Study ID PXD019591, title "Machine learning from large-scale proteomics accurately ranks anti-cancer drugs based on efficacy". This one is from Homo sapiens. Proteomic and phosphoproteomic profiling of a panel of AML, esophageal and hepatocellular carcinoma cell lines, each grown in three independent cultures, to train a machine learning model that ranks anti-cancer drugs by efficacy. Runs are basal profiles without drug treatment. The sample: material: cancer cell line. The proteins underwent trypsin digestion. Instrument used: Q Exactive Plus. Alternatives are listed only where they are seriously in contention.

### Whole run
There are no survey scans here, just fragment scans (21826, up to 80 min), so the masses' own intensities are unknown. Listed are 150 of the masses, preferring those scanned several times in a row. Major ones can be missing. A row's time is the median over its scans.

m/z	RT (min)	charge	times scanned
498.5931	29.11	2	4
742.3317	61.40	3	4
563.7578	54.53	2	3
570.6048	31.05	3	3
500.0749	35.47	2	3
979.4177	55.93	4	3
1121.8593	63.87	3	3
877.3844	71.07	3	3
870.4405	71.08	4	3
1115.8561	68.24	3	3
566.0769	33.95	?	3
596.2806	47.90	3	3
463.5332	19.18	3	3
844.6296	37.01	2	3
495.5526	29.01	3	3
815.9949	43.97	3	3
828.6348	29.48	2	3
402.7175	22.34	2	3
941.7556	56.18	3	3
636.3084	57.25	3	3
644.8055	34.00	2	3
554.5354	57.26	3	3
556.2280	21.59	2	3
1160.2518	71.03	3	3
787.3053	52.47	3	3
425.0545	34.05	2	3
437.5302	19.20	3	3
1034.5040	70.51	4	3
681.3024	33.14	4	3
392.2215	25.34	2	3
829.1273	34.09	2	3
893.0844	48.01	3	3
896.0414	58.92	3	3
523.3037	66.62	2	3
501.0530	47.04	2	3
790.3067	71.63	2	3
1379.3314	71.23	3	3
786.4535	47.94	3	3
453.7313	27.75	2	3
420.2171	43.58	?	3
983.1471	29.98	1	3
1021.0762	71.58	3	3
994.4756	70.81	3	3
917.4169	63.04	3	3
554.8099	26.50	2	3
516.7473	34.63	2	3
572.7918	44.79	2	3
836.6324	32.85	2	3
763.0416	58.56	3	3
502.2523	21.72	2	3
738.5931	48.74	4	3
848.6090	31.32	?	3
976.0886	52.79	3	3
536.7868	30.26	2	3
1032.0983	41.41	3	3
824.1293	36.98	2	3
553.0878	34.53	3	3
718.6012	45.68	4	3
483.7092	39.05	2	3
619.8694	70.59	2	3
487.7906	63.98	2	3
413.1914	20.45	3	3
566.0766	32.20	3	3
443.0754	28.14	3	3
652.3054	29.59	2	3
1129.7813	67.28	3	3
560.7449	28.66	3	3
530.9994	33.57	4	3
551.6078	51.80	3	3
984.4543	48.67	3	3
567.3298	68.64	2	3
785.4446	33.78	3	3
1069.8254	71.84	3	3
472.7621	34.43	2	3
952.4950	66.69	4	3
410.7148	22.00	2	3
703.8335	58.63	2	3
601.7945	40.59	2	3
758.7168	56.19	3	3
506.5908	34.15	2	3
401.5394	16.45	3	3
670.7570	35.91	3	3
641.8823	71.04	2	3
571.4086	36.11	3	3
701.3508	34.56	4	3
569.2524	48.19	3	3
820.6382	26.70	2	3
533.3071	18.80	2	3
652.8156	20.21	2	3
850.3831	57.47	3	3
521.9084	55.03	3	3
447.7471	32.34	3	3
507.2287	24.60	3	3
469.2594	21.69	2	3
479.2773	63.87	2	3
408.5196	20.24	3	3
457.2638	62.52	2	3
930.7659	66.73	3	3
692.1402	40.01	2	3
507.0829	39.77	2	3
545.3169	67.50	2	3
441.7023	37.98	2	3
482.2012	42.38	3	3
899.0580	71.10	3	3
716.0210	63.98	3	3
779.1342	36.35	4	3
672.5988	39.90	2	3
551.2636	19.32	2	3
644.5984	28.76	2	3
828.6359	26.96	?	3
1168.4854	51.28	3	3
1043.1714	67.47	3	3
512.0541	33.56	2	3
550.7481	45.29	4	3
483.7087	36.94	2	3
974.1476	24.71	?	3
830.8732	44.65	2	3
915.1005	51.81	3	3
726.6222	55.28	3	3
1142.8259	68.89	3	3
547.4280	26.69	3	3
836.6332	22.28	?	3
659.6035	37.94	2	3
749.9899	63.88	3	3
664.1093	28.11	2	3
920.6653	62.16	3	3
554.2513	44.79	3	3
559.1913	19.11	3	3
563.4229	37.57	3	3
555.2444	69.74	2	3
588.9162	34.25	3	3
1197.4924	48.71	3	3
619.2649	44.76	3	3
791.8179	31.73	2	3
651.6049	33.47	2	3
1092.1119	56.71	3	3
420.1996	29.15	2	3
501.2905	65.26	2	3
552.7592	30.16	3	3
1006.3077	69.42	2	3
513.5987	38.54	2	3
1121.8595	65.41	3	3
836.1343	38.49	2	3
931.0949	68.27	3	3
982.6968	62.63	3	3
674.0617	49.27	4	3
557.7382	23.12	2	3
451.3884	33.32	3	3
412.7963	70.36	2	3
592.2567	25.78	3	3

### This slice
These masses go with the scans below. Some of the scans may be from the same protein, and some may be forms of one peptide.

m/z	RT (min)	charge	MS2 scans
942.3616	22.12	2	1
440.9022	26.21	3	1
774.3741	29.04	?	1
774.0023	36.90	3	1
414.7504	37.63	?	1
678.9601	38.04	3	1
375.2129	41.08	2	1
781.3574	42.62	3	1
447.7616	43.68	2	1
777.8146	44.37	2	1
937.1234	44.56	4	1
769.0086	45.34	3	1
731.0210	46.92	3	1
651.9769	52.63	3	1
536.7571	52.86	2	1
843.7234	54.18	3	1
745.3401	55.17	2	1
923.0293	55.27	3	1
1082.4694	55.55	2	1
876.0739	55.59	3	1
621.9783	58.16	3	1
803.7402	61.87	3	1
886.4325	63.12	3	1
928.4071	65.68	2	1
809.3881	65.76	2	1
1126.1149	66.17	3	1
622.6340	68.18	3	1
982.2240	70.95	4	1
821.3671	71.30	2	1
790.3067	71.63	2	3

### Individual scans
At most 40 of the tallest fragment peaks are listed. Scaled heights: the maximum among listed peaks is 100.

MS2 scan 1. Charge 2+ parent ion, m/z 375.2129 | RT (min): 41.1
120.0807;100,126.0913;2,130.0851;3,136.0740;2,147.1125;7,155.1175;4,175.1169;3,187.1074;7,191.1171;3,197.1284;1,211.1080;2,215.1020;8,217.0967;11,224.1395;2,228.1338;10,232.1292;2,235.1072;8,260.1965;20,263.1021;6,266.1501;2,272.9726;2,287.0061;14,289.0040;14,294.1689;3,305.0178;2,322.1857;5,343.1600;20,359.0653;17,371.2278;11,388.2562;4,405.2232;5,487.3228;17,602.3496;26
Proposed peptide: FSSAPIK
Conf.: 20%
Next best: FSSAPLK, 20%
The sequence fits with Ile and with Leu.
Source protein: Neurabin-1 (PPP1R9A, Q9ULJ8) (or a close relative), if the peptide is right
Ions assigned, assuming the first: F immonium (120.0807) | y1-NH3 (130.0851) | y1 (147.1125) | b2-H2O (217.0967) | b2 (235.1072) | y2 (260.1965) | int(SSAP) (343.1600) | y6 (602.3496)

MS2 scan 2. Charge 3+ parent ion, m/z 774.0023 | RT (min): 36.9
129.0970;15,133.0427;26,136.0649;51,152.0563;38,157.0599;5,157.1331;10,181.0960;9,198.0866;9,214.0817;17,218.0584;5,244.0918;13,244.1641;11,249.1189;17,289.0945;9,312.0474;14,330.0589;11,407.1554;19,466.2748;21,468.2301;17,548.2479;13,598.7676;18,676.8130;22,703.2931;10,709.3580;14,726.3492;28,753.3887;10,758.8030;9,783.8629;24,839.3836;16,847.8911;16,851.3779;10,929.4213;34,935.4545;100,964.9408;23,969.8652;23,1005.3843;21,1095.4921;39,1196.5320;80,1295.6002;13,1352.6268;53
Proposed peptide: SSGC[+57.0215]AYQDVGVTC[+57.0215]PEQDKYR
Conf.: 99%
Next best: none
Source protein: Myeloperoxidase (MPO, P05164)
Ions assigned: C(cam) immonium (133.0427) | b2-H2O (157.0599) | b3-H2O (214.0817) | int(GC[+57.0215]) (218.0584) | int(QD) (244.0918) | int(GC[+57.0215]A) (289.0945) | int(YQD) (407.1554) | y3 (466.2748) | y7^2 (468.2301) | y8^2 (548.2479) | y9^2 (598.7676) | y11^2 (676.8130) | y5 (709.3580) | y12^2 (726.3492) | y13^2 (783.8629) | y14-NH3^2 (839.3836) | y14^2 (847.8911) | y15^2 (929.4213) | y7 (935.4545) | y16^2 (964.9408) | y8 (1095.4921) | y9 (1196.5320) | y10 (1295.6002) | y11 (1352.6268)

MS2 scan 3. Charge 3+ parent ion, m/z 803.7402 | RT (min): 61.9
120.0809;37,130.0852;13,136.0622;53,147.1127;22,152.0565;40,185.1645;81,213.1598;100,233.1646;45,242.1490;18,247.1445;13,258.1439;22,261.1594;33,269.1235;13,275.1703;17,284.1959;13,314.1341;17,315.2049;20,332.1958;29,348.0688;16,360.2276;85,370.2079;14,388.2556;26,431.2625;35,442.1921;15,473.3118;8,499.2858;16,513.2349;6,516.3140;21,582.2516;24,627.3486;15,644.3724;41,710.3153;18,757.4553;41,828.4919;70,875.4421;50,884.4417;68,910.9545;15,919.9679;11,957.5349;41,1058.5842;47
Proposed peptide: IVFIAPTDQGT[+79.9663]QTEALQQLQK
Conf.: 70%
Next best: IVFIAPT[+79.9663]DQGTQTEALQQLQK, 30%
Positional isomers that this scan does not fully resolve.
Source protein: 55 kDa erythrocyte membrane protein (MPP1, Q00013)
Ions assigned, assuming the first: F immonium (120.0809) | y1-NH3 (130.0852) | y1 (147.1127) | a2 (185.1645) | b2 (213.1598) | int(FI-CO) (233.1646) | int(LQ) (242.1490) | int(VF) (247.1445) | y2-NH3 (258.1439) | int(FI) (261.1594) | y2 (275.1703) | int(PTD) (314.1341) | int(FIA) (332.1958) | b3 (360.2276) | int(LQQ) (370.2079) | y3 (388.2556) | int(VFIA) (431.2625) | int(PTDQ) (442.1921) | b4 (473.3118) | y4-NH3 (499.2858) | y4 (516.3140) | y5-NH3 (627.3486) | y5 (644.3724) | y6 (757.4553) | y7 (828.4919) | y16-H3PO4^2 (884.4417) | y17-H3PO4^2 (919.9679) | y8 (957.5349) | y9 (1058.5842)

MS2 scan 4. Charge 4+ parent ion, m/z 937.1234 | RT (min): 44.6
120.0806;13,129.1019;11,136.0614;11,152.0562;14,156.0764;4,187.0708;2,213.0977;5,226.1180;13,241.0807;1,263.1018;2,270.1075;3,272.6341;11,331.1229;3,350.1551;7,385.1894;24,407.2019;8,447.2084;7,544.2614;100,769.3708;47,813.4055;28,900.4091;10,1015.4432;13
Proposed peptide: unidentified

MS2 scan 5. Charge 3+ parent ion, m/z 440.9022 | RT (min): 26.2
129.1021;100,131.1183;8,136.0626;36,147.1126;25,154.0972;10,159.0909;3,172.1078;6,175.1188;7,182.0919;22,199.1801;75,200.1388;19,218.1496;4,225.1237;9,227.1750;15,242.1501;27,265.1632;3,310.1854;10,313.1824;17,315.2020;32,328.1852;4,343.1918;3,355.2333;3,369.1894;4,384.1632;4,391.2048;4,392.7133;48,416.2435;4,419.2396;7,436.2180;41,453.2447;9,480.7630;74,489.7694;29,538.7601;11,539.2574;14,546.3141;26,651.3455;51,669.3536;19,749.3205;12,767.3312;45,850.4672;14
Proposed peptide: ILQAKPTSS[+79.9663]PAK
Conf.: 60%
Next best: ILQAKPTS[+79.9663]SPAK, 35%
Positional isomers that this scan does not fully resolve.
Source protein: Treacle protein (TCOF1, Q13428)
Ions assigned, assuming the first: y1-H2O (129.1021) | y1 (147.1126) | a2 (199.1801) | y2-H2O (200.1388) | y2 (218.1496) | b2 (227.1750) | y3 (315.2020) | b3 (355.2333) | y10-H2O^2 (538.7601) | y10-H2O^2+i (539.2574) | y7-H3PO4 (669.3536) | y7-H2O (749.3205) | y7 (767.3312)

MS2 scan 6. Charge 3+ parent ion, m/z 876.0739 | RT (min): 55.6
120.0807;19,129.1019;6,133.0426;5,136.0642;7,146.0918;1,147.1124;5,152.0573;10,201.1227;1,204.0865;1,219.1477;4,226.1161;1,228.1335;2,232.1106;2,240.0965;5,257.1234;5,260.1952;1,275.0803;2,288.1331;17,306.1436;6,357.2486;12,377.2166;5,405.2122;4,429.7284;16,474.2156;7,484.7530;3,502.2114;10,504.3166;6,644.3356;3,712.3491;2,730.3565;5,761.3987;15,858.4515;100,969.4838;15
Proposed peptide: ASFVTGVNC[+57.0215]ETSC[+57.0215]VQQPPC[+57.0215]FPLK
Conf.: 90%
Next best: none
Source protein: Myeloperoxidase (MPO, P05164)
Ions assigned: F immonium (120.0807) | y1-H2O (129.1019) | C(cam) immonium (133.0426) | y1 (147.1124) | int(VT) (201.1227) | int(QP) (226.1161) | int(VQ) (228.1335) | int(QQ) (257.1234) | y2 (260.1952) | int(NC[+57.0215]) (275.0803) | b3-H2O (288.1331) | b3 (306.1436) | y3 (357.2486) | a4 (377.2166) | b4 (405.2122) | y7^2 (429.7284) | int(PPC[+57.0215]F) (502.2114) | y4 (504.3166) | b7-H2O (644.3356) | int(PPC[+57.0215]FPL) (712.3491) | y6 (761.3987) | y7 (858.4515) | y8-NH3 (969.4838)

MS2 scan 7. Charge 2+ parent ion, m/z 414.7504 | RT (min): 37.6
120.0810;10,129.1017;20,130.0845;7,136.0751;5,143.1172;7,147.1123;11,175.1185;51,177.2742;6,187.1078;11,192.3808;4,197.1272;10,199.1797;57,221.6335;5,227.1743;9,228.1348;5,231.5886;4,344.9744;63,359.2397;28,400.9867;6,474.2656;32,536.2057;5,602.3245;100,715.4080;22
Proposed peptide: LLQDAIR
Conf.: 55%
Next best: LLQDALR, 35%
The sequence fits with Ile and with Leu.
Source protein: Rho guanine nucleotide exchange factor 2 (ARHGEF2, Q92974) (or a close relative)
Ions assigned, assuming the first: y1 (175.1185) | a2 (199.1797) | b2 (227.1743) | y3 (359.2397) | y4 (474.2656) | y5 (602.3245) | y6 (715.4080)

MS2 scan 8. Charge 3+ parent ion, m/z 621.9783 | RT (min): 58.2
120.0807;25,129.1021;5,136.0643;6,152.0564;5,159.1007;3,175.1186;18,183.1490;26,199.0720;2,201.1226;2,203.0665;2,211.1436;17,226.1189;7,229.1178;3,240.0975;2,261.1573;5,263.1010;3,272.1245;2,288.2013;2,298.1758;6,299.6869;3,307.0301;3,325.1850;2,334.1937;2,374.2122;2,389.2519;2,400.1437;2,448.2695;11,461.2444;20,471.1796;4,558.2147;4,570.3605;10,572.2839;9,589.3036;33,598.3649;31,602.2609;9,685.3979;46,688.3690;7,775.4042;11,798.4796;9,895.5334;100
Proposed peptide: SDSQASLT[+79.9663]VPLSPQVVR
Conf.: 35%
Next best: SDSQAS[+79.9663]LTVPLSPQVVR, 35%; SDS[+79.9663]QASLTVPLSPQVVR, 20%
Positional isomers that this scan does not fully resolve.
Source protein: Guanine nucleotide exchange protein SMCR8 (SMCR8, Q8TEV9)
Ions assigned, assuming the first: y1 (175.1186) | int(PL-CO) (183.1490) | int(SL) (201.1226) | b2 (203.0665) | int(PL) (211.1436) | int(PQ) (226.1189) | int(PLS) (298.1758) | y5^2 (299.6869) | int(PQV) (325.1850) | y6-H2O^2 (334.1937) | b4-H2O (400.1437) | y8^2 (448.2695) | b5-H2O (471.1796) | b6-H2O (558.2147) | y5 (598.3649) | y6 (685.3979) | y12^2 (688.3690) | y7 (798.4796) | y8 (895.5334)

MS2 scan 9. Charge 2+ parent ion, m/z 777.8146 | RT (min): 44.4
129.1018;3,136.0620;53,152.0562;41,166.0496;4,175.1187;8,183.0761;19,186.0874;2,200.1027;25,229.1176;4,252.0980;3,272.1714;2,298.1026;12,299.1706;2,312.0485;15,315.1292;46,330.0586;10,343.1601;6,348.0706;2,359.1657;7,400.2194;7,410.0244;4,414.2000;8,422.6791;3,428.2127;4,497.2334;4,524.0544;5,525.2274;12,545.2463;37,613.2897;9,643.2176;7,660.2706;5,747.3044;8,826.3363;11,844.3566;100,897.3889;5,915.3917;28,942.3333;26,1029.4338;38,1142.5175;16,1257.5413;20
Proposed peptide: AQDLNAPSDWDS[+79.9663]R
Conf.: 99%
Next best: none
Source protein: Osteopontin (SPP1, P10451)
Ions assigned: y1 (175.1187) | b2-NH3 (183.0761) | int(NA) (186.0874) | b2 (200.1027) | int(DL) (229.1176) | b3-NH3 (298.1026) | int(LNA) (299.1706) | b3 (315.1292) | int(DLN) (343.1601) | y3-H3PO4 (359.1657) | a4 (400.2194) | int(DLNA) (414.2000) | y7-H3PO4^2 (422.6791) | b4 (428.2127) | b5-NH3 (525.2274) | y4-H3PO4 (545.2463) | b6 (613.2897) | y4 (643.2176) | y5-H3PO4 (660.2706) | y6-H3PO4 (747.3044) | y7-H3PO4 (844.3566) | y8-H3PO4 (915.3917) | y7 (942.3333) | y9-H3PO4 (1029.4338) | y10-H3PO4 (1142.5175) | y11-H3PO4 (1257.5413)

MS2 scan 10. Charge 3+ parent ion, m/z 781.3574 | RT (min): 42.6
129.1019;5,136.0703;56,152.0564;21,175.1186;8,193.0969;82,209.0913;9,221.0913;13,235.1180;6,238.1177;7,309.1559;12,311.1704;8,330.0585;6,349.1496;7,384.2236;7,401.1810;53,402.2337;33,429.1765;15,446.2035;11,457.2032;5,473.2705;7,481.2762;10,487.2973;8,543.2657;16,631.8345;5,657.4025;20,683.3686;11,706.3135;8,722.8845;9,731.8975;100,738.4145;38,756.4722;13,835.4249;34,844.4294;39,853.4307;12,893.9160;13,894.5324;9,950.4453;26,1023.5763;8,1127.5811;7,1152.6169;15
Proposed peptide: [-17.0265]-QPGYQPPNPHPGPSS[+79.9663]PPAAPASK
Conf.: 70%
Next best: [-17.0265]-QPGYQPPNPHPGPS[+79.9663]SPPAAPASK, 20%
Positional isomers that this scan does not fully resolve.
Source protein: Ribonuclease P protein subunit p25 (RPP25, Q9BUL9)
Ions assigned, assuming the first: y1-H2O (129.1019) | b2 (209.0913) | a3 (238.1177) | int(PPN) (309.1559) | int(AAPA) (311.1704) | int(GYQ) (349.1496) | y4-H2O (384.2236) | a4 (401.1810) | y4 (402.2337) | b4 (429.1765) | int(PGYQ) (446.2035) | y5 (473.2705) | int(PPNPH) (543.2657) | y8 (738.4145) | y18-H3PO4^2 (844.4294)

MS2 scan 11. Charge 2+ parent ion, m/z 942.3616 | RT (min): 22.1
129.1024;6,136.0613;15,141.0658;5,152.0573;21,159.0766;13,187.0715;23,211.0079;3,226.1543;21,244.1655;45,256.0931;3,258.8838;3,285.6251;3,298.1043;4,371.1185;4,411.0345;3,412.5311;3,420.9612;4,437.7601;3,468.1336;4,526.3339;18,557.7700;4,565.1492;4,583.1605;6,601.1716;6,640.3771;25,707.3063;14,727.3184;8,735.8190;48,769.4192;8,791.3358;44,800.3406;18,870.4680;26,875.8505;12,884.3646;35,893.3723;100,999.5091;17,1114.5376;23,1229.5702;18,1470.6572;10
Proposed peptide: GEEGS[+79.9663]DDDETENGPKPK
Conf.: 99%
Next best: none
Source protein: RNA polymerase-associated protein CTR9 homolog (CTR9, Q6PD62)
Ions assigned: y1-H2O (129.1024) | a2 (159.0766) | b2 (187.0715) | y2-H2O (226.1543) | y2 (244.1655) | b3-H2O (298.1043) | y5 (526.3339) | y10^2 (557.7700) | y6 (640.3771) | y13-H3PO4^2 (707.3063) | y14-H3PO4^2 (735.8190) | y7 (769.4192) | y15-H3PO4^2 (800.3406) | y8 (870.4680) | parent-H3PO4^2 (893.3723) | y9 (999.5091) | y10 (1114.5376) | y11 (1229.5702)

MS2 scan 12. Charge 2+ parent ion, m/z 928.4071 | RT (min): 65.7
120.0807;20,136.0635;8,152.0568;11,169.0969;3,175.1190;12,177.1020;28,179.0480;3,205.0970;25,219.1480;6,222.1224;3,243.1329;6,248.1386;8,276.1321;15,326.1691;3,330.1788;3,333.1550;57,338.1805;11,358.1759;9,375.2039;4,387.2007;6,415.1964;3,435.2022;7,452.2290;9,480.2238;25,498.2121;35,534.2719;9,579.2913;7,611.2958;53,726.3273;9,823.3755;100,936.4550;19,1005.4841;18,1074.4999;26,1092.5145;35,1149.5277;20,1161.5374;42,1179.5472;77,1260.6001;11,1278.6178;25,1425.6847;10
Proposed peptide: GFQFVSSS[+79.9663]LPDIC[+57.0215]YR
Conf.: 90%
Next best: GFQFVSS[+79.9663]SLPDIC[+57.0215]YR, 5%
Positional isomers that this scan does not fully resolve.
Source protein: CCHC-type zinc finger nucleic acid binding protein (CNBP, P62633)
Ions assigned, assuming the first: F immonium (120.0807) | y1 (175.1190) | a2 (177.1020) | b2 (205.0970) | int(FQ-CO) (248.1386) | int(FQ) (276.1321) | int(LPD) (326.1691) | b3 (333.1550) | y2 (338.1805) | int(QFV) (375.2039) | a4 (452.2290) | b4 (480.2238) | y3 (498.2121) | b5 (579.2913) | y4 (611.2958) | y5 (726.3273) | y6 (823.3755) | y7 (936.4550) | y8-H3PO4 (1005.4841) | y9-H3PO4 (1092.5145) | y10-H3PO4 (1179.5472) | y11-H3PO4 (1278.6178) | y12-H3PO4 (1425.6847)

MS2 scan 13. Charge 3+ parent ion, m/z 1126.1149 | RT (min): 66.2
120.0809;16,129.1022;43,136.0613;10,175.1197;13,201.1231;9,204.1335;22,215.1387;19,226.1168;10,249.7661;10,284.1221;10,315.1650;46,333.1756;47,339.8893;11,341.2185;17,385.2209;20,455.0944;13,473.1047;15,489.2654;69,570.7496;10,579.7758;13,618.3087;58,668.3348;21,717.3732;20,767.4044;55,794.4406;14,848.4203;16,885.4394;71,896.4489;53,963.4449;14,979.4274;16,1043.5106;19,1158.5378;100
Proposed peptide: VREPGEVEFDIEEDY[+79.9663]TT[+79.9663]DEDMVEGVEGK
Conf.: 30%
Next best: VREPGEVEFDIEEDY[+79.9663]T[+79.9663]TDEDMVEGVEGK, 30%; VREPGEVEFDIEEDYT[+79.9663]T[+79.9663]DEDMVEGVEGK, 30%
Positional isomers that this scan does not fully resolve.
Source protein: Histone lysine demethylase PHF8 (PHF8, Q9UPP1)
Ions assigned, assuming the first: b2-NH3^2 (120.0809) | y1-H2O (129.1022) | y2 (204.1335) | int(EPG) (284.1221) | y3-H2O (315.1650) | y3 (333.1756) | b3 (385.2209) | y5 (489.2654) | b10^2 (579.7758) | y6 (618.3087) | b6 (668.3348) | y7 (717.3732) | b7 (767.4044) | y8 (848.4203) | b8 (896.4489) | y9 (963.4449) | b9 (1043.5106) | b10 (1158.5378)

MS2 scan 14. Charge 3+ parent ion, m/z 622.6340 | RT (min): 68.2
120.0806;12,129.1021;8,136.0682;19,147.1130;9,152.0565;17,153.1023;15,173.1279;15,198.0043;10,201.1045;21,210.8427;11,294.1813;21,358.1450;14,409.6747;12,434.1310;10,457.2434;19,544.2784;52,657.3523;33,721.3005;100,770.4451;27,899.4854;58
Proposed peptide: LRSGSAS[+79.9663]PMELLSYFK
Conf.: 35%
Next best: LRSGS[+79.9663]ASPMELLSYFK, 30%; LRS[+79.9663]GSASPMELLSYFK, 25%
Positional isomers that this scan does not fully resolve.
Source protein: Myeloperoxidase (MPO, P05164)
Ions assigned, assuming the first: F immonium (120.0806) | y1-H2O (129.1021) | y1 (147.1130) | y2 (294.1813) | int(PME) (358.1450) | b8-H2O^2 (409.6747) | y3 (457.2434) | y4 (544.2784) | y5 (657.3523) | b7-H2O (721.3005) | y6 (770.4451) | y7 (899.4854)

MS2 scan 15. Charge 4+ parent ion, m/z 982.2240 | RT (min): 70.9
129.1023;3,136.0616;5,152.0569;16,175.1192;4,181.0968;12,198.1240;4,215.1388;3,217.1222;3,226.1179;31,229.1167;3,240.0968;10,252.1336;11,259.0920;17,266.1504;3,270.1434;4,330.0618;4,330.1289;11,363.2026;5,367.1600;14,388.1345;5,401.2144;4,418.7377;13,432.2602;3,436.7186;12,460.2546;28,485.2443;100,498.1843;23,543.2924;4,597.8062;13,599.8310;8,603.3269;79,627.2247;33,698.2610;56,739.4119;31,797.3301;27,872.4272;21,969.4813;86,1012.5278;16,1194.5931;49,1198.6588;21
Proposed peptide: [-17.0265]-QQEEEAVELQPPPPAPLS[+79.9663]PPPPAPTAPQPPGDPLMSR
Conf.: 85%
Next best: none
Source protein: Phostensin (PPP1R18, Q6NYC8)
Ions assigned: y1 (175.1192) | int(QP-CO) (198.1240) | int(QP) (226.1179) | int(VE) (229.1167) | b2 (240.0968) | int(PPG) (252.1336) | int(EE) (259.0920) | int(PPA) (266.1504) | int(APT) (270.1434) | int(EEA) (330.1289) | int(PPPA) (363.2026) | int(PPGD) (367.1600) | int(EEE) (388.1345) | y8^2 (436.7186) | int(PPPPA) (460.2546) | y9^2 (485.2443) | b4 (498.1843) | y11^2 (597.8062) | y5 (603.3269) | b5 (627.2247) | b6 (698.2610) | b7 (797.3301) | y8 (872.4272) | y9 (969.4813) | y11 (1194.5931)

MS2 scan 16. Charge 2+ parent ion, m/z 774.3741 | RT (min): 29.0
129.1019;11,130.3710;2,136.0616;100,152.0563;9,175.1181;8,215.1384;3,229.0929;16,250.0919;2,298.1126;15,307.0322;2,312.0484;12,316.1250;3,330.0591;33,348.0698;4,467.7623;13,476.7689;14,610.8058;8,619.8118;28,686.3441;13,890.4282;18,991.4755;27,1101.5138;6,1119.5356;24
Proposed peptide: NNSLQTATENTQAR
Conf.: 90%
Next best: none
Source protein: FK506-binding protein 15 (FKBP15, Q5T1M5)
Ions assigned: y1 (175.1181) | b2 (229.0929) | b3-H2O (298.1126) | b3 (316.1250) | y8 (890.4282) | y9 (991.4755) | y10-H2O (1101.5138) | y10 (1119.5356)

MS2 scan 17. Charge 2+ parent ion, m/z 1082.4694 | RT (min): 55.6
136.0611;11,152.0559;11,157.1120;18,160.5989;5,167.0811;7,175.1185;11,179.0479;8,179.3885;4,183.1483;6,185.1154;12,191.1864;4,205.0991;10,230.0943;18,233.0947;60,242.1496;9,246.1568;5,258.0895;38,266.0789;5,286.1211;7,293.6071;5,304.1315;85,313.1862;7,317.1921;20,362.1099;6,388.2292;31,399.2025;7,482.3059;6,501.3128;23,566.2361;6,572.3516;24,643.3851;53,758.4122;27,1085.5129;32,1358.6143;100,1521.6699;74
Proposed peptide: TMALQYGSES[+79.9663]EEDAALAAAR
Conf.: 95%
Next best: none
Source protein: Protein polybromo-1 (PBRM1, Q86U86)
Ions assigned: y1 (175.1185) | a2 (205.0991) | b2 (233.0947) | int(LQ) (242.1496) | y2 (246.1568) | b3-H2O (286.1211) | b3 (304.1315) | int(ALQ) (313.1862) | y3 (317.1921) | y4 (388.2292) | b4-H2O (399.2025) | y5 (501.3128) | y6 (572.3516) | y7 (643.3851) | y8 (758.4122) | y11-H3PO4 (1085.5129) | y14-H3PO4 (1358.6143) | y15-H3PO4 (1521.6699)

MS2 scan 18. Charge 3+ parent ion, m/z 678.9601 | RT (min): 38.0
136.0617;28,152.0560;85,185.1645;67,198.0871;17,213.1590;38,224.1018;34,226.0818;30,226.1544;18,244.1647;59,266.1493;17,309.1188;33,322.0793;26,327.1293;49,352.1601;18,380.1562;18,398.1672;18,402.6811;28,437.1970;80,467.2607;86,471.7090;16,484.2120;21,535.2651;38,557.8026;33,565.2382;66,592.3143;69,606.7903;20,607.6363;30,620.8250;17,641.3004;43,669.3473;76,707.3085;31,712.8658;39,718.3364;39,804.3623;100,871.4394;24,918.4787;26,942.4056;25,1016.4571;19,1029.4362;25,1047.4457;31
Proposed peptide: none found

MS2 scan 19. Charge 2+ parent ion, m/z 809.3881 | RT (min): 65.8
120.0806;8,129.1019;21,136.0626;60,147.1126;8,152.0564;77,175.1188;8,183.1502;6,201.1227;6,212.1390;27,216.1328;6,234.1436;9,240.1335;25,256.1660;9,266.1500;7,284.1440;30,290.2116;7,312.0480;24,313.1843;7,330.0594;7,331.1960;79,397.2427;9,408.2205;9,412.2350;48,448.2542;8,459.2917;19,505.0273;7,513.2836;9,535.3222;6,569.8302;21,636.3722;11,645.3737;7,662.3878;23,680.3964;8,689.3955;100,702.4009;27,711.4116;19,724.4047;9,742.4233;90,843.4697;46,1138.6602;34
Proposed peptide: TS[+79.9663]IIS[+79.9663]LTPWKPSK
Conf.: 55%
Next best: T[+79.9663]SIIS[+79.9663]LTPWKPSK, 40%
Positional isomers that this scan does not fully resolve.
Source protein: Protein EVI2B (EVI2B, P34910)
Ions assigned, assuming the first: y1-H2O (129.1019) | y1 (147.1126) | y2-H2O (216.1328) | y2 (234.1436) | y3-H2O (313.1843) | y3 (331.1960) | b4-H3PO4 (397.2427) | int(PWK) (412.2350) | y4 (459.2917) | int(TPWK) (513.2836) | y10-H3PO4^2 (569.8302) | y5 (645.3737) | y6 (742.4233) | y7 (843.4697) | y10-H3PO4 (1138.6602)

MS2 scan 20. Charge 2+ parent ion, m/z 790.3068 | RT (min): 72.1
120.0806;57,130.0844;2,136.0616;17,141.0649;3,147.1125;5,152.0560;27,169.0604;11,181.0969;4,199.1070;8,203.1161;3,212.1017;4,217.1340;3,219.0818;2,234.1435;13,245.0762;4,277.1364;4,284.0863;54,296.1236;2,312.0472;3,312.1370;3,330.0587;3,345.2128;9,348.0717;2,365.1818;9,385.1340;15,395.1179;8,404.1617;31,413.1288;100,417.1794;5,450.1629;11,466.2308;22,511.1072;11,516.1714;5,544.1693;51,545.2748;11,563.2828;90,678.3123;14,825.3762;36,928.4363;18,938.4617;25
Proposed peptide: [+42.0106]-S[+79.9663]GDEMIFDPTMSK
Conf.: 99%
Next best: none
Source protein: Eukaryotic translation initiation factor 2 subunit 2 (EIF2S2, P20042)
Ions assigned: F immonium (120.0806) | y1-NH3 (130.0844) | y1 (147.1125) | b2-H3PO4 (169.0604) | int(PT-H2O) (181.0969) | int(PT) (199.1070) | y2 (234.1435) | int(DE) (245.0762) | b3-H3PO4 (284.0863) | y3 (365.1818) | b4-H3PO4 (413.1288) | int(PTMS) (417.1794) | y4 (466.2308) | b4 (511.1072) | b5-H3PO4 (544.1693) | y5-H2O (545.2748) | y5 (563.2828) | y6 (678.3123) | y7 (825.3762) | y8 (938.4617)

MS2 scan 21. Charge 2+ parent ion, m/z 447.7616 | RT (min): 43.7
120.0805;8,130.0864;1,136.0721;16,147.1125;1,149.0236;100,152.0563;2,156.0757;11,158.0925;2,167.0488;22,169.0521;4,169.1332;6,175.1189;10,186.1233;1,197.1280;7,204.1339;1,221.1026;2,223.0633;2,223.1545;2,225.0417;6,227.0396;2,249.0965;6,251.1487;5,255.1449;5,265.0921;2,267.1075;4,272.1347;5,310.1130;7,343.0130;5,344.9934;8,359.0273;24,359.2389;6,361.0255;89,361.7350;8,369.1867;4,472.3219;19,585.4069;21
Proposed peptide: KT[+79.9663]LLLAR
Conf.: 95%
Next best: none
Source protein: G-protein-signaling modulator 2 (GPSM2, P81274)
Ions assigned: y1-NH3 (158.0925) | y1 (175.1189) | b2 (310.1130) | y3 (359.2389) | y4 (472.3219) | y5 (585.4069)

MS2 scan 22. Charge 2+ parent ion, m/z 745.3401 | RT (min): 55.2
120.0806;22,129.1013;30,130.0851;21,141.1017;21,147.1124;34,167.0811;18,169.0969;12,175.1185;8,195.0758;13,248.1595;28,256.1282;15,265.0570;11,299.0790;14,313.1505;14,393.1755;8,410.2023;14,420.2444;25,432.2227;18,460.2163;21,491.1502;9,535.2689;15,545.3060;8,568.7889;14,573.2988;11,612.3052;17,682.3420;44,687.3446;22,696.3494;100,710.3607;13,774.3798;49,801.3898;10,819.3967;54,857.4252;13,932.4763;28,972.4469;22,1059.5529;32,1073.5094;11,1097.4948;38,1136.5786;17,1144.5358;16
Proposed peptide: S[+79.9663]VSGFLHFDTATK
Conf.: 98%
Next best: none
Source protein: Nuclear pore complex protein Nup205 (NUP205, Q92621)
Ions assigned: F immonium (120.0806) | y1-H2O (129.1013) | y1-NH3 (130.0851) | y1 (147.1124) | b2-H3PO4 (169.0969) | y2 (248.1595) | b3-H3PO4 (256.1282) | b4-H3PO4 (313.1505) | y7^2 (410.2023) | y4 (420.2444) | b5-H3PO4 (460.2163) | y5 (535.2689) | y10^2 (568.7889) | b6-H3PO4 (573.2988) | y11^2 (612.3052) | y6 (682.3420) | parent-H3PO4^2 (696.3494) | b7-H3PO4 (710.3607) | y7-H2O (801.3898) | y7 (819.3967) | b8-H3PO4 (857.4252) | y8 (932.4763) | b9-H3PO4 (972.4469) | b10-H3PO4 (1073.5094) | y10 (1136.5786) | b11-H3PO4 (1144.5358)

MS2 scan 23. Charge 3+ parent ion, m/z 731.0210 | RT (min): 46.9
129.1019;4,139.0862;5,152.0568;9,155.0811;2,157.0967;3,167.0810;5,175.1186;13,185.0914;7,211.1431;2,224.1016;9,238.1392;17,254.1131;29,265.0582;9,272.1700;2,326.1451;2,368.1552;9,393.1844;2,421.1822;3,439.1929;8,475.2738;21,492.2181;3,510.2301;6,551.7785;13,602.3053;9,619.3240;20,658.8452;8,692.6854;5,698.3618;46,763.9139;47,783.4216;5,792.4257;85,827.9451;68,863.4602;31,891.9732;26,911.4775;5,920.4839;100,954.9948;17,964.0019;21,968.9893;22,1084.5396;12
Proposed peptide: S[+79.9663]PSGGAAGPLLTPSQSLDGSRR
Conf.: 90%
Next best: SPS[+79.9663]GGAAGPLLTPSQSLDGSRR, 10%
Positional isomers that this scan does not fully resolve.
Source protein: BTB/POZ domain-containing protein KCTD12 (KCTD12, Q96CX2)
Ions assigned, assuming the first: int(GP) (155.0811) | int(PS-CO) (157.0967) | b2-H3PO4 (167.0810) | y1 (175.1186) | int(PS) (185.0914) | int(PL) (211.1431) | y4^2 (238.1392) | b3-H3PO4 (254.1131) | b2 (265.0582) | b5-H3PO4 (368.1552) | b6-H3PO4 (439.1929) | y4 (475.2738) | b7-H3PO4 (510.2301) | y10^2 (551.7785) | y11^2 (602.3053) | y12^2 (658.8452) | parent-H3PO4^3 (698.3618) | y14^2 (763.9139) | y15-H2O^2 (783.4216) | y15^2 (792.4257) | y16^2 (827.9451) | y17^2 (863.4602) | y18^2 (891.9732) | y19-H2O^2 (911.4775) | y19^2 (920.4839) | y20-H2O^2 (954.9948) | y20^2 (964.0019) | y10-H2O (1084.5396)

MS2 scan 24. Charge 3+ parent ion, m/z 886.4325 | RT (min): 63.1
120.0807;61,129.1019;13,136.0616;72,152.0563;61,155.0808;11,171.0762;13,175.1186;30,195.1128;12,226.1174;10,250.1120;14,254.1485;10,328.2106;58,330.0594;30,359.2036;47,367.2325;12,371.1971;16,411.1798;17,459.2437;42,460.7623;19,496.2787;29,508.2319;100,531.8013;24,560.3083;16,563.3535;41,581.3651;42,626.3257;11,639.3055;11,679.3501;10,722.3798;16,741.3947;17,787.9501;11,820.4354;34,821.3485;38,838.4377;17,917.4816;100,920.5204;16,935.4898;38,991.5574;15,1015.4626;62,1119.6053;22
Proposed peptide: TPGVLLPGAGGAAGFGMTSPPPPTS[+79.9663]PSR
Conf.: 80%
Next best: TPGVLLPGAGGAAGFGMTSPPPPT[+79.9663]SPSR, 10%
Positional isomers that this scan does not fully resolve.
Source protein: E1A-binding protein p400 (EP400, Q96L91) (or a close relative)
Ions assigned, assuming the first: F immonium (120.0807) | int(PG) (155.0808) | y1 (175.1186) | int(PP) (195.1128) | int(PGA) (226.1174) | int(PGV) (254.1485) | y3 (359.2036) | int(PGVL) (367.2325) | y7^2 (411.1798) | y9-H3PO4^2 (459.2437) | y9^2 (508.2319) | b6-H2O (563.3535) | b6 (581.3651) | y6-H3PO4 (626.3257) | y8-H3PO4 (820.4354) | y7 (821.3485) | y9-H3PO4 (917.4816) | b11 (920.5204) | b12 (991.5574) | y9 (1015.4626) | b14 (1119.6053)

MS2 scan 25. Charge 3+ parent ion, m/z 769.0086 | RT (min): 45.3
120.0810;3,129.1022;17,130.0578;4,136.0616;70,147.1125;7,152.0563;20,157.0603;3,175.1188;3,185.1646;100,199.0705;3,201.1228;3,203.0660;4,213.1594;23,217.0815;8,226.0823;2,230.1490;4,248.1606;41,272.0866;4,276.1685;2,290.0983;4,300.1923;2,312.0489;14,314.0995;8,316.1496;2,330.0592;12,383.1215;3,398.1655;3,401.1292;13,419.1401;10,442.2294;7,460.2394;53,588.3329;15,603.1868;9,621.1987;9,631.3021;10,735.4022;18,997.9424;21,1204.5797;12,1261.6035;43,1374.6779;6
Proposed peptide: VISDSESDIGGS[+79.9663]DVEFKPDTK
Conf.: 99%
Next best: none
Source protein: DNA mismatch repair protein Msh6 (MSH6, P52701)
Ions assigned: F immonium (120.0810) | y1-H2O (129.1022) | y1 (147.1125) | a2 (185.1646) | int(SE-H2O) (199.0705) | int(IS) (201.1228) | int(SD) (203.0660) | b2 (213.1594) | int(SE) (217.0815) | y2-H2O (230.1490) | y2 (248.1606) | int(SDS-H2O) (272.0866) | int(FK) (276.1685) | int(SDS) (290.0983) | b3 (300.1923) | int(ISD) (316.1496) | int(SDSE) (419.1401) | y4-H2O (442.2294) | y4 (460.2394) | y5 (588.3329) | y6 (735.4022) | y19-H3PO4^2 (997.9424) | y11-H3PO4 (1204.5797) | y12-H3PO4 (1261.6035) | y13-H3PO4 (1374.6779)

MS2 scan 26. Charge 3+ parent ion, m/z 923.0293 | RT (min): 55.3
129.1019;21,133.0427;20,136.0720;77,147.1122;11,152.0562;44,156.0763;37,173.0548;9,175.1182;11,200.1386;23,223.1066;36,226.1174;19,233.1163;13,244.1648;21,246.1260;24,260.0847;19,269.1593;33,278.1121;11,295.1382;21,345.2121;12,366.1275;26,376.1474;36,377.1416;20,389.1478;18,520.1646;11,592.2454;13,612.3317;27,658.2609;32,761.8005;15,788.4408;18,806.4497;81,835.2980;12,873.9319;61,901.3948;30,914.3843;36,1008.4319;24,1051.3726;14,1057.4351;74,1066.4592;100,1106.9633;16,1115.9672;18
Proposed peptide: GDSYDPYDFS[+79.9663]DTEEEMPQVHTPK
Conf.: 50%
Next best: GDSYDPYDFSDT[+79.9663]EEEMPQVHTPK, 35%
Positional isomers that this scan does not fully resolve.
Source protein: DNA replication licensing factor MCM3 (MCM3, P25205)
Ions assigned, assuming the first: y1-H2O (129.1019) | y1 (147.1122) | b2 (173.0548) | y2 (244.1648) | b3 (260.0847) | y3 (345.2121) | int(DSY) (366.1275) | int(YDP) (376.1474) | b5-H2O (520.1646) | y7-H2O (788.4408) | y7 (806.4497) | y18-H3PO4^2 (1066.4592)

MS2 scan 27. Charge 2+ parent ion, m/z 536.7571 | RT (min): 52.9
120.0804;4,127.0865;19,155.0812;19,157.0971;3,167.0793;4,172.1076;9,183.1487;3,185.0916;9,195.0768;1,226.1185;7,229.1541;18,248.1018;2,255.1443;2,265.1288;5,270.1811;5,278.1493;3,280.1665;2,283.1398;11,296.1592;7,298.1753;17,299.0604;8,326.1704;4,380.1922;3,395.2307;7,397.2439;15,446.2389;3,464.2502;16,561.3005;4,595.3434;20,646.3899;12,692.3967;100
Proposed peptide: GPQPPTVS[+79.9663]PI
Conf.: 60%
Next best: none
Source protein: 28S rRNA (cytosine(4447)-C(5))-methyltransferase (NOP2, P46087), if the peptide is right
Ions assigned: a2 (127.0865) | b2 (155.0812) | int(PQ) (226.1185) | y2 (229.1541) | a3 (255.1443) | b3-H2O (265.1288) | int(PPT-H2O) (278.1493) | b3 (283.1398) | int(PPT) (296.1592) | y3-H3PO4 (298.1753) | b4 (380.1922) | int(PPTV) (395.2307) | y4-H3PO4 (397.2439) | y6-H3PO4 (595.3434) | y7-H3PO4 (692.3967)

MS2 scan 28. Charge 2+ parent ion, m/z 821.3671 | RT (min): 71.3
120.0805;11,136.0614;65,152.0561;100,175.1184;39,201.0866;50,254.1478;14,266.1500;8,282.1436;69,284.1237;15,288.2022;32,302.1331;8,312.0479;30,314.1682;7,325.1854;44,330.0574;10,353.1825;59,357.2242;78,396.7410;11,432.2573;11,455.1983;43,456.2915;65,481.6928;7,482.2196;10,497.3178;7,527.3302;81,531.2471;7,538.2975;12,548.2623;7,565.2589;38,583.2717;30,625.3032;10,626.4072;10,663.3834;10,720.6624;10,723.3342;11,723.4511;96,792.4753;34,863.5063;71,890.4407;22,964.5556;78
Proposed peptide: [-17.0265]-QGLAETAS[+79.9663]PVAVS[+79.9663]LR
Conf.: 99%
Next best: none
Source protein: Pericentriolar material 1 protein (PCM1, Q15154)
Ions assigned: y1 (175.1184) | int(AE) (201.0866) | a3 (254.1478) | b3 (282.1436) | int(AET-H2O) (284.1237) | y2 (288.2022) | int(AET) (302.1331) | int(LAE) (314.1682) | a4 (325.1854) | b4 (353.1825) | y3-H3PO4 (357.2242) | y3 (455.1983) | y4-H3PO4 (456.2915) | b5 (482.2196) | y5-H3PO4 (527.3302) | b6-H2O (565.2589) | b6 (583.2717) | y5 (625.3032) | b8-H3PO4 (723.3342) | y7-H3PO4 (723.4511) | y8-H3PO4 (890.4407)

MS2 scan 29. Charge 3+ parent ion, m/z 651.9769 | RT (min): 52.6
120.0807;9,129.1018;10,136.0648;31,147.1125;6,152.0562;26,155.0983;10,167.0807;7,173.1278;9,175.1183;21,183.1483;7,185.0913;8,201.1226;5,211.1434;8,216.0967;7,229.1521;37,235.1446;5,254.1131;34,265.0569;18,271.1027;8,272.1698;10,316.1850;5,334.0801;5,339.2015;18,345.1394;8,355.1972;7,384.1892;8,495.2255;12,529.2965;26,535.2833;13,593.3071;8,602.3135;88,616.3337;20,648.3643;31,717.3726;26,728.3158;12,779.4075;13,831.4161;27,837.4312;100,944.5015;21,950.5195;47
Proposed peptide: S[+79.9663]NSLSEQLAINTSPDAVK
Conf.: 65%
Next best: SNS[+79.9663]LSEQLAINTSPDAVK, 20%; SNSLS[+79.9663]EQLAINTSPDAVK, 10%
Positional isomers that this scan does not fully resolve.
Source protein: FK506-binding protein 15 (FKBP15, Q5T1M5)
Ions assigned, assuming the first: y1-H2O (129.1018) | y1 (147.1125) | y2-NH3 (229.1521) | b3-H3PO4 (271.1027) | int(SEQ) (345.1394) | b4-H3PO4 (384.1892) | y5 (529.2965) | y6 (616.3337) | y7 (717.3726) | b7-H3PO4 (728.3158) | y8 (831.4161) | y9 (944.5015)

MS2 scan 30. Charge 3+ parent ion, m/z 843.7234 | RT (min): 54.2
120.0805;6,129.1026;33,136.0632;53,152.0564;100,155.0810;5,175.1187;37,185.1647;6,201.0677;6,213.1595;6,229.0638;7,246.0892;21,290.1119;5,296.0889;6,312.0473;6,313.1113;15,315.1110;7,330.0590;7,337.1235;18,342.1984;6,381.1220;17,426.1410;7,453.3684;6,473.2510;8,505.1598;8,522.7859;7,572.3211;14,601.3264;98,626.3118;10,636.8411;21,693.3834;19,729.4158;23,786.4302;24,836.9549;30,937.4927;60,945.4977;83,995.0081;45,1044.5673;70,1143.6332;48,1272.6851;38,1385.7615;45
Proposed peptide: MNS[+79.9663]QDSNTSVLEVVSEKPLSER
Conf.: 99%
Next best: none
Source protein: DNA helicase MCM8 (MCM8, Q9UJA3)
Ions assigned: y1 (175.1187) | int(VL-CO) (185.1647) | int(VL) (213.1595) | b2-NH3 (229.0638) | b2 (246.0892) | b3-H3PO4 (315.1110) | int(VLE) (342.1984) | y8^2 (473.2510) | y9^2 (522.7859) | y10^2 (572.3211) | y5 (601.3264) | y11^2 (636.8411) | y12^2 (693.3834) | y6 (729.4158) | y14^2 (786.4302) | y15^2 (836.9549) | y17^2 (937.4927) | y8 (945.4977) | y18^2 (995.0081) | y9 (1044.5673) | y10 (1143.6332) | y11 (1272.6851) | y12 (1385.7615)

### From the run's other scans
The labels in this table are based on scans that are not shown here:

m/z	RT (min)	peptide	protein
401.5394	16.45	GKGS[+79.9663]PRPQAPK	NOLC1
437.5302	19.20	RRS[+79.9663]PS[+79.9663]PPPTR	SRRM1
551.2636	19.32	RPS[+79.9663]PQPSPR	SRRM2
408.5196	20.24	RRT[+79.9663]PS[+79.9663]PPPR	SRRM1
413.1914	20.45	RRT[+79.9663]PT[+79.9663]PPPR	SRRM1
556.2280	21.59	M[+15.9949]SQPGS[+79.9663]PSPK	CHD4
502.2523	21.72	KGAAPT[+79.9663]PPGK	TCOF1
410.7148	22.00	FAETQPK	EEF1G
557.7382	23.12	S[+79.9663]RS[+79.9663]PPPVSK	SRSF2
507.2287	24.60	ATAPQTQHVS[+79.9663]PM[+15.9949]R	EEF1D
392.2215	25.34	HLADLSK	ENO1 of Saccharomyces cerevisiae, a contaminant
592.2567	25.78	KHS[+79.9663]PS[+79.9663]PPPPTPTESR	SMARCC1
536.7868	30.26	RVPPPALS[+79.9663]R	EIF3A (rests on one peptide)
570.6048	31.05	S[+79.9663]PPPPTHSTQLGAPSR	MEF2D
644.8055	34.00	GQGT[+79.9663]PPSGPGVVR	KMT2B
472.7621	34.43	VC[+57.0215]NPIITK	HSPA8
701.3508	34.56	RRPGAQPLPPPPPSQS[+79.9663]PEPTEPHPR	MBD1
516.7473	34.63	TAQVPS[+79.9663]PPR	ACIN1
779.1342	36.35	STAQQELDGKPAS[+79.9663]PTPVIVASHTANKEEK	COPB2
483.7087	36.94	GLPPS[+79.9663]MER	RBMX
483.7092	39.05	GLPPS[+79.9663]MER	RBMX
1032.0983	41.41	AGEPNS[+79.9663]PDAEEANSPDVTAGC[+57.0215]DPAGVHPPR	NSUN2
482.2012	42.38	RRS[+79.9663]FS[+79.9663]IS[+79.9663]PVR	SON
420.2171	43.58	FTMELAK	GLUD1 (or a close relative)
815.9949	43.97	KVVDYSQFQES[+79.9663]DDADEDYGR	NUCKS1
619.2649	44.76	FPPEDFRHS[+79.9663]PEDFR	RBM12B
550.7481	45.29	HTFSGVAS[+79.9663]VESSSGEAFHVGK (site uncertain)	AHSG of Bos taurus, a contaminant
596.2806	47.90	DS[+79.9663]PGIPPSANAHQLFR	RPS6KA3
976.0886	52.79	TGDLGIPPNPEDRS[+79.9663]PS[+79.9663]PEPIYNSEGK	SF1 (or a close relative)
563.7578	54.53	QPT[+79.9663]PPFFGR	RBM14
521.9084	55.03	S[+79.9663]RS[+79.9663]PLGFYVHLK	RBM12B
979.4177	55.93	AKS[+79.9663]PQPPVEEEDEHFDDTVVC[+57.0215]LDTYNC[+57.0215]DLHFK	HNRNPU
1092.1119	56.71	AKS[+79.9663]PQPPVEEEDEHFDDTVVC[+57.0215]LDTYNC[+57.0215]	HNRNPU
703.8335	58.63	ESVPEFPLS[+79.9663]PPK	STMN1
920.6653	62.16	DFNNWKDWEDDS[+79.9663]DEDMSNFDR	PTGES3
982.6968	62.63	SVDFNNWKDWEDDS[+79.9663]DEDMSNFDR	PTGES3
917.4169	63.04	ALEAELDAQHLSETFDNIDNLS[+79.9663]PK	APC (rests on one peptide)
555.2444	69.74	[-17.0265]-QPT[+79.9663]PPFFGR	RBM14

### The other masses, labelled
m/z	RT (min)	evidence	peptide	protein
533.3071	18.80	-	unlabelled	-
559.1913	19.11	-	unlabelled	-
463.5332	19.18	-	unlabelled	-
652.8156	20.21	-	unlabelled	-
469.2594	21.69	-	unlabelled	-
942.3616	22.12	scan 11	GEEGS[+79.9663]DDDETENGPKPK	CTR9
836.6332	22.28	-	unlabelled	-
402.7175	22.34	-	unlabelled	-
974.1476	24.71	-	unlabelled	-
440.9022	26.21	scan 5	ILQAKPTSS[+79.9663]PAK (site uncertain)	TCOF1
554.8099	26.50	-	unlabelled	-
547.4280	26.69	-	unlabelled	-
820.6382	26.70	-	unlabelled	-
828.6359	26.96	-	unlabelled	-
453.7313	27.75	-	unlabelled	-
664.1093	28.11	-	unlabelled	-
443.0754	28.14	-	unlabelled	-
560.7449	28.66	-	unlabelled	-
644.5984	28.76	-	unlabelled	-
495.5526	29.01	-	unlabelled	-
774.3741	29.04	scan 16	NNSLQTATENTQAR	FKBP15
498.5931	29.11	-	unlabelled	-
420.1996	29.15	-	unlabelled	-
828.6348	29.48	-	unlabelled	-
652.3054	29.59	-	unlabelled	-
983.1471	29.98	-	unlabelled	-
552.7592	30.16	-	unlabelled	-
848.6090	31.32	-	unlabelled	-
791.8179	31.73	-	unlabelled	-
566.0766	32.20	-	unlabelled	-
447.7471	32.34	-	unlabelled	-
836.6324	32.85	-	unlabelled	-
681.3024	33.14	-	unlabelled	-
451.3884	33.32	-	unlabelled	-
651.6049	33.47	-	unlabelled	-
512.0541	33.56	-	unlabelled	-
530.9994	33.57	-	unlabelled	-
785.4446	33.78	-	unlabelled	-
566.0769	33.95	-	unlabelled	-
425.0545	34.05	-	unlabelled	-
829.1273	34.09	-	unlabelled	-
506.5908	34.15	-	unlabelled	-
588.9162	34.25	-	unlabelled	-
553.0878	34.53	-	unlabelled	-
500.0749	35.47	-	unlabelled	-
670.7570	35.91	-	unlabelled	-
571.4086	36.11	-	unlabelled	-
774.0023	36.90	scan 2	SSGC[+57.0215]AYQDVGVTC[+57.0215]PEQDKYR	MPO
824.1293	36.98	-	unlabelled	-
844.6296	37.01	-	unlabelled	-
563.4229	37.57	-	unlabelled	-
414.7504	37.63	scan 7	LLQDAIR (I or L uncertain)	ARHGEF2 (or a close relative)
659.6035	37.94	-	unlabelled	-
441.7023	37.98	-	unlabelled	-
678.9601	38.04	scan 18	unlabelled	-
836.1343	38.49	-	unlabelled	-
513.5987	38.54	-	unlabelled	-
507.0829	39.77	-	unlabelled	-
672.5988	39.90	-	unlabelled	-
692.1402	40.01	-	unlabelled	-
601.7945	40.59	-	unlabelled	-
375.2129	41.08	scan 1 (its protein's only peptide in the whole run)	FSSAPIK (only a guess)	PPP1R9A (or a close relative), if the peptide is right (rests on one peptide)
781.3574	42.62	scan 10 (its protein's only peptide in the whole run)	[-17.0265]-QPGYQPPNPHPGPSS[+79.9663]PPAAPASK (site uncertain)	RPP25 (rests on one peptide)
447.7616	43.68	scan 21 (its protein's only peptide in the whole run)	KT[+79.9663]LLLAR	GPSM2 (rests on one peptide)
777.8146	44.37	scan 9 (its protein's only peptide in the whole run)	AQDLNAPSDWDS[+79.9663]R	SPP1 (rests on one peptide)
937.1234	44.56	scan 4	unlabelled	-
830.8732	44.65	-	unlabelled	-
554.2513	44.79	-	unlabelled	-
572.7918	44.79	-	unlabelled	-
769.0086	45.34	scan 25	VISDSESDIGGS[+79.9663]DVEFKPDTK	MSH6
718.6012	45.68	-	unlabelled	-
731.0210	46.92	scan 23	S[+79.9663]PSGGAAGPLLTPSQSLDGSRR (site uncertain)	KCTD12
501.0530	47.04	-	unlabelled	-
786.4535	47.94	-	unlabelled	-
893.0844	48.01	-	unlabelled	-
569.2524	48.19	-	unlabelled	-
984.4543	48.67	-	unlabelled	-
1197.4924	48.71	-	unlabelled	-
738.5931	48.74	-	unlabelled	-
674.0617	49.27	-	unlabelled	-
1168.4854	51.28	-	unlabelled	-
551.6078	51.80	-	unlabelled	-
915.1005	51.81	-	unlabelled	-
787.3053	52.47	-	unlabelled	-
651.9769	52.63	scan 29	S[+79.9663]NSLSEQLAINTSPDAVK (site uncertain)	FKBP15
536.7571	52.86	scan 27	GPQPPTVS[+79.9663]PI (uncertain)	NOP2, if the peptide is right
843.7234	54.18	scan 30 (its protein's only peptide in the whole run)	MNS[+79.9663]QDSNTSVLEVVSEKPLSER	MCM8 (rests on one peptide)
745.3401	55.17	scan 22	S[+79.9663]VSGFLHFDTATK	NUP205
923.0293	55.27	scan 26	GDSYDPYDFS[+79.9663]DTEEEMPQVHTPK (site uncertain)	MCM3
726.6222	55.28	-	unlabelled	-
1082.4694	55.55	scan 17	TMALQYGSES[+79.9663]EEDAALAAAR	PBRM1
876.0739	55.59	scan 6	ASFVTGVNC[+57.0215]ETSC[+57.0215]VQQPPC[+57.0215]FPLK	MPO
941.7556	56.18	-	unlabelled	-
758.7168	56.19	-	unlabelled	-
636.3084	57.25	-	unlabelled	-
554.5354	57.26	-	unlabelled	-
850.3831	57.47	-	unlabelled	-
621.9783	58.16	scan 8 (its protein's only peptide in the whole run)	SDSQASLT[+79.9663]VPLSPQVVR (site uncertain)	SMCR8 (rests on one peptide)
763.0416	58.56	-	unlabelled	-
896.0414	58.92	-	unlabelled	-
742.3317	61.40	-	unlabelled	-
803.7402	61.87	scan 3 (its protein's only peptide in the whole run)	IVFIAPTDQGT[+79.9663]QTEALQQLQK (site uncertain)	MPP1 (rests on one peptide)
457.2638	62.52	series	probably an ethoxylated polymer, in a series with steps of C2H4O	-
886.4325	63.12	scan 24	TPGVLLPGAGGAAGFGMTSPPPPTS[+79.9663]PSR (site uncertain)	EP400 (or a close relative)
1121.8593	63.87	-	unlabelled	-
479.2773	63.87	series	probably an ethoxylated polymer, in a series with steps of C2H4O	-
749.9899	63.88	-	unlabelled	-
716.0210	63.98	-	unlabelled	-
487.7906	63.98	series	probably an ethoxylated polymer, in a series with steps of C2H4O	-
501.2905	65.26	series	probably an ethoxylated polymer, in a series with steps of C2H4O	-
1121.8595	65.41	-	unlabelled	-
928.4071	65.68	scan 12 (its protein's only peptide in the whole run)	GFQFVSSS[+79.9663]LPDIC[+57.0215]YR (site uncertain)	CNBP (rests on one peptide)
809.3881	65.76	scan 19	TS[+79.9663]IIS[+79.9663]LTPWKPSK (site uncertain)	EVI2B
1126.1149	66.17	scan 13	VREPGEVEFDIEEDY[+79.9663]TT[+79.9663]DEDMVEGVEGK (site uncertain)	PHF8
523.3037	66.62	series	probably an ethoxylated polymer, in a series with steps of C2H4O	-
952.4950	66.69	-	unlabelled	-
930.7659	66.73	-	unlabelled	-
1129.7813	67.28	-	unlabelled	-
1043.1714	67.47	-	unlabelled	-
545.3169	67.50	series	probably an ethoxylated polymer, in a series with steps of C2H4O	-
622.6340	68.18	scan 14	LRSGSAS[+79.9663]PMELLSYFK (site uncertain)	MPO
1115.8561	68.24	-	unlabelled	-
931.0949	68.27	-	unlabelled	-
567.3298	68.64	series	probably an ethoxylated polymer, in a series with steps of C2H4O	-
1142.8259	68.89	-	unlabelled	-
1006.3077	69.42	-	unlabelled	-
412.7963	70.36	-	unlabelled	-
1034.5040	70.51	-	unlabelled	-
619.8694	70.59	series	probably an ethoxylated polymer, in a series with steps of C2H4O	-
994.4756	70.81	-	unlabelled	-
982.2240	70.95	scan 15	[-17.0265]-QQEEEAVELQPPPPAPLS[+79.9663]PPPPAPTAPQPPGDPLMSR	PPP1R18
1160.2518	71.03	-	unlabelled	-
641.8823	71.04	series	probably an ethoxylated polymer, in a series with steps of C2H4O	-
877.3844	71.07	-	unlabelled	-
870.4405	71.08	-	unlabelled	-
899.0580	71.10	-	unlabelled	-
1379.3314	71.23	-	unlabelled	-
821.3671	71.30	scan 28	[-17.0265]-QGLAETAS[+79.9663]PVAVS[+79.9663]LR	PCM1
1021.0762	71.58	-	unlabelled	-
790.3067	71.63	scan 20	[+42.0106]-S[+79.9663]GDEMIFDPTMSK	EIF2S2
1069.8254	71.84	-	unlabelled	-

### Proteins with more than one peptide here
- Scans 2, 6 and 14: 3 peptides of Myeloperoxidase (MPO, P05164). These scans cover residues 88-103, 155-174 and 273-295 of its 745 residues.
- Scans 16 and 29: 2 peptides of FK506-binding protein 15 (FKBP15, Q5T1M5). These scans cover residues 344-361 and 617-630 of its 1219 residues.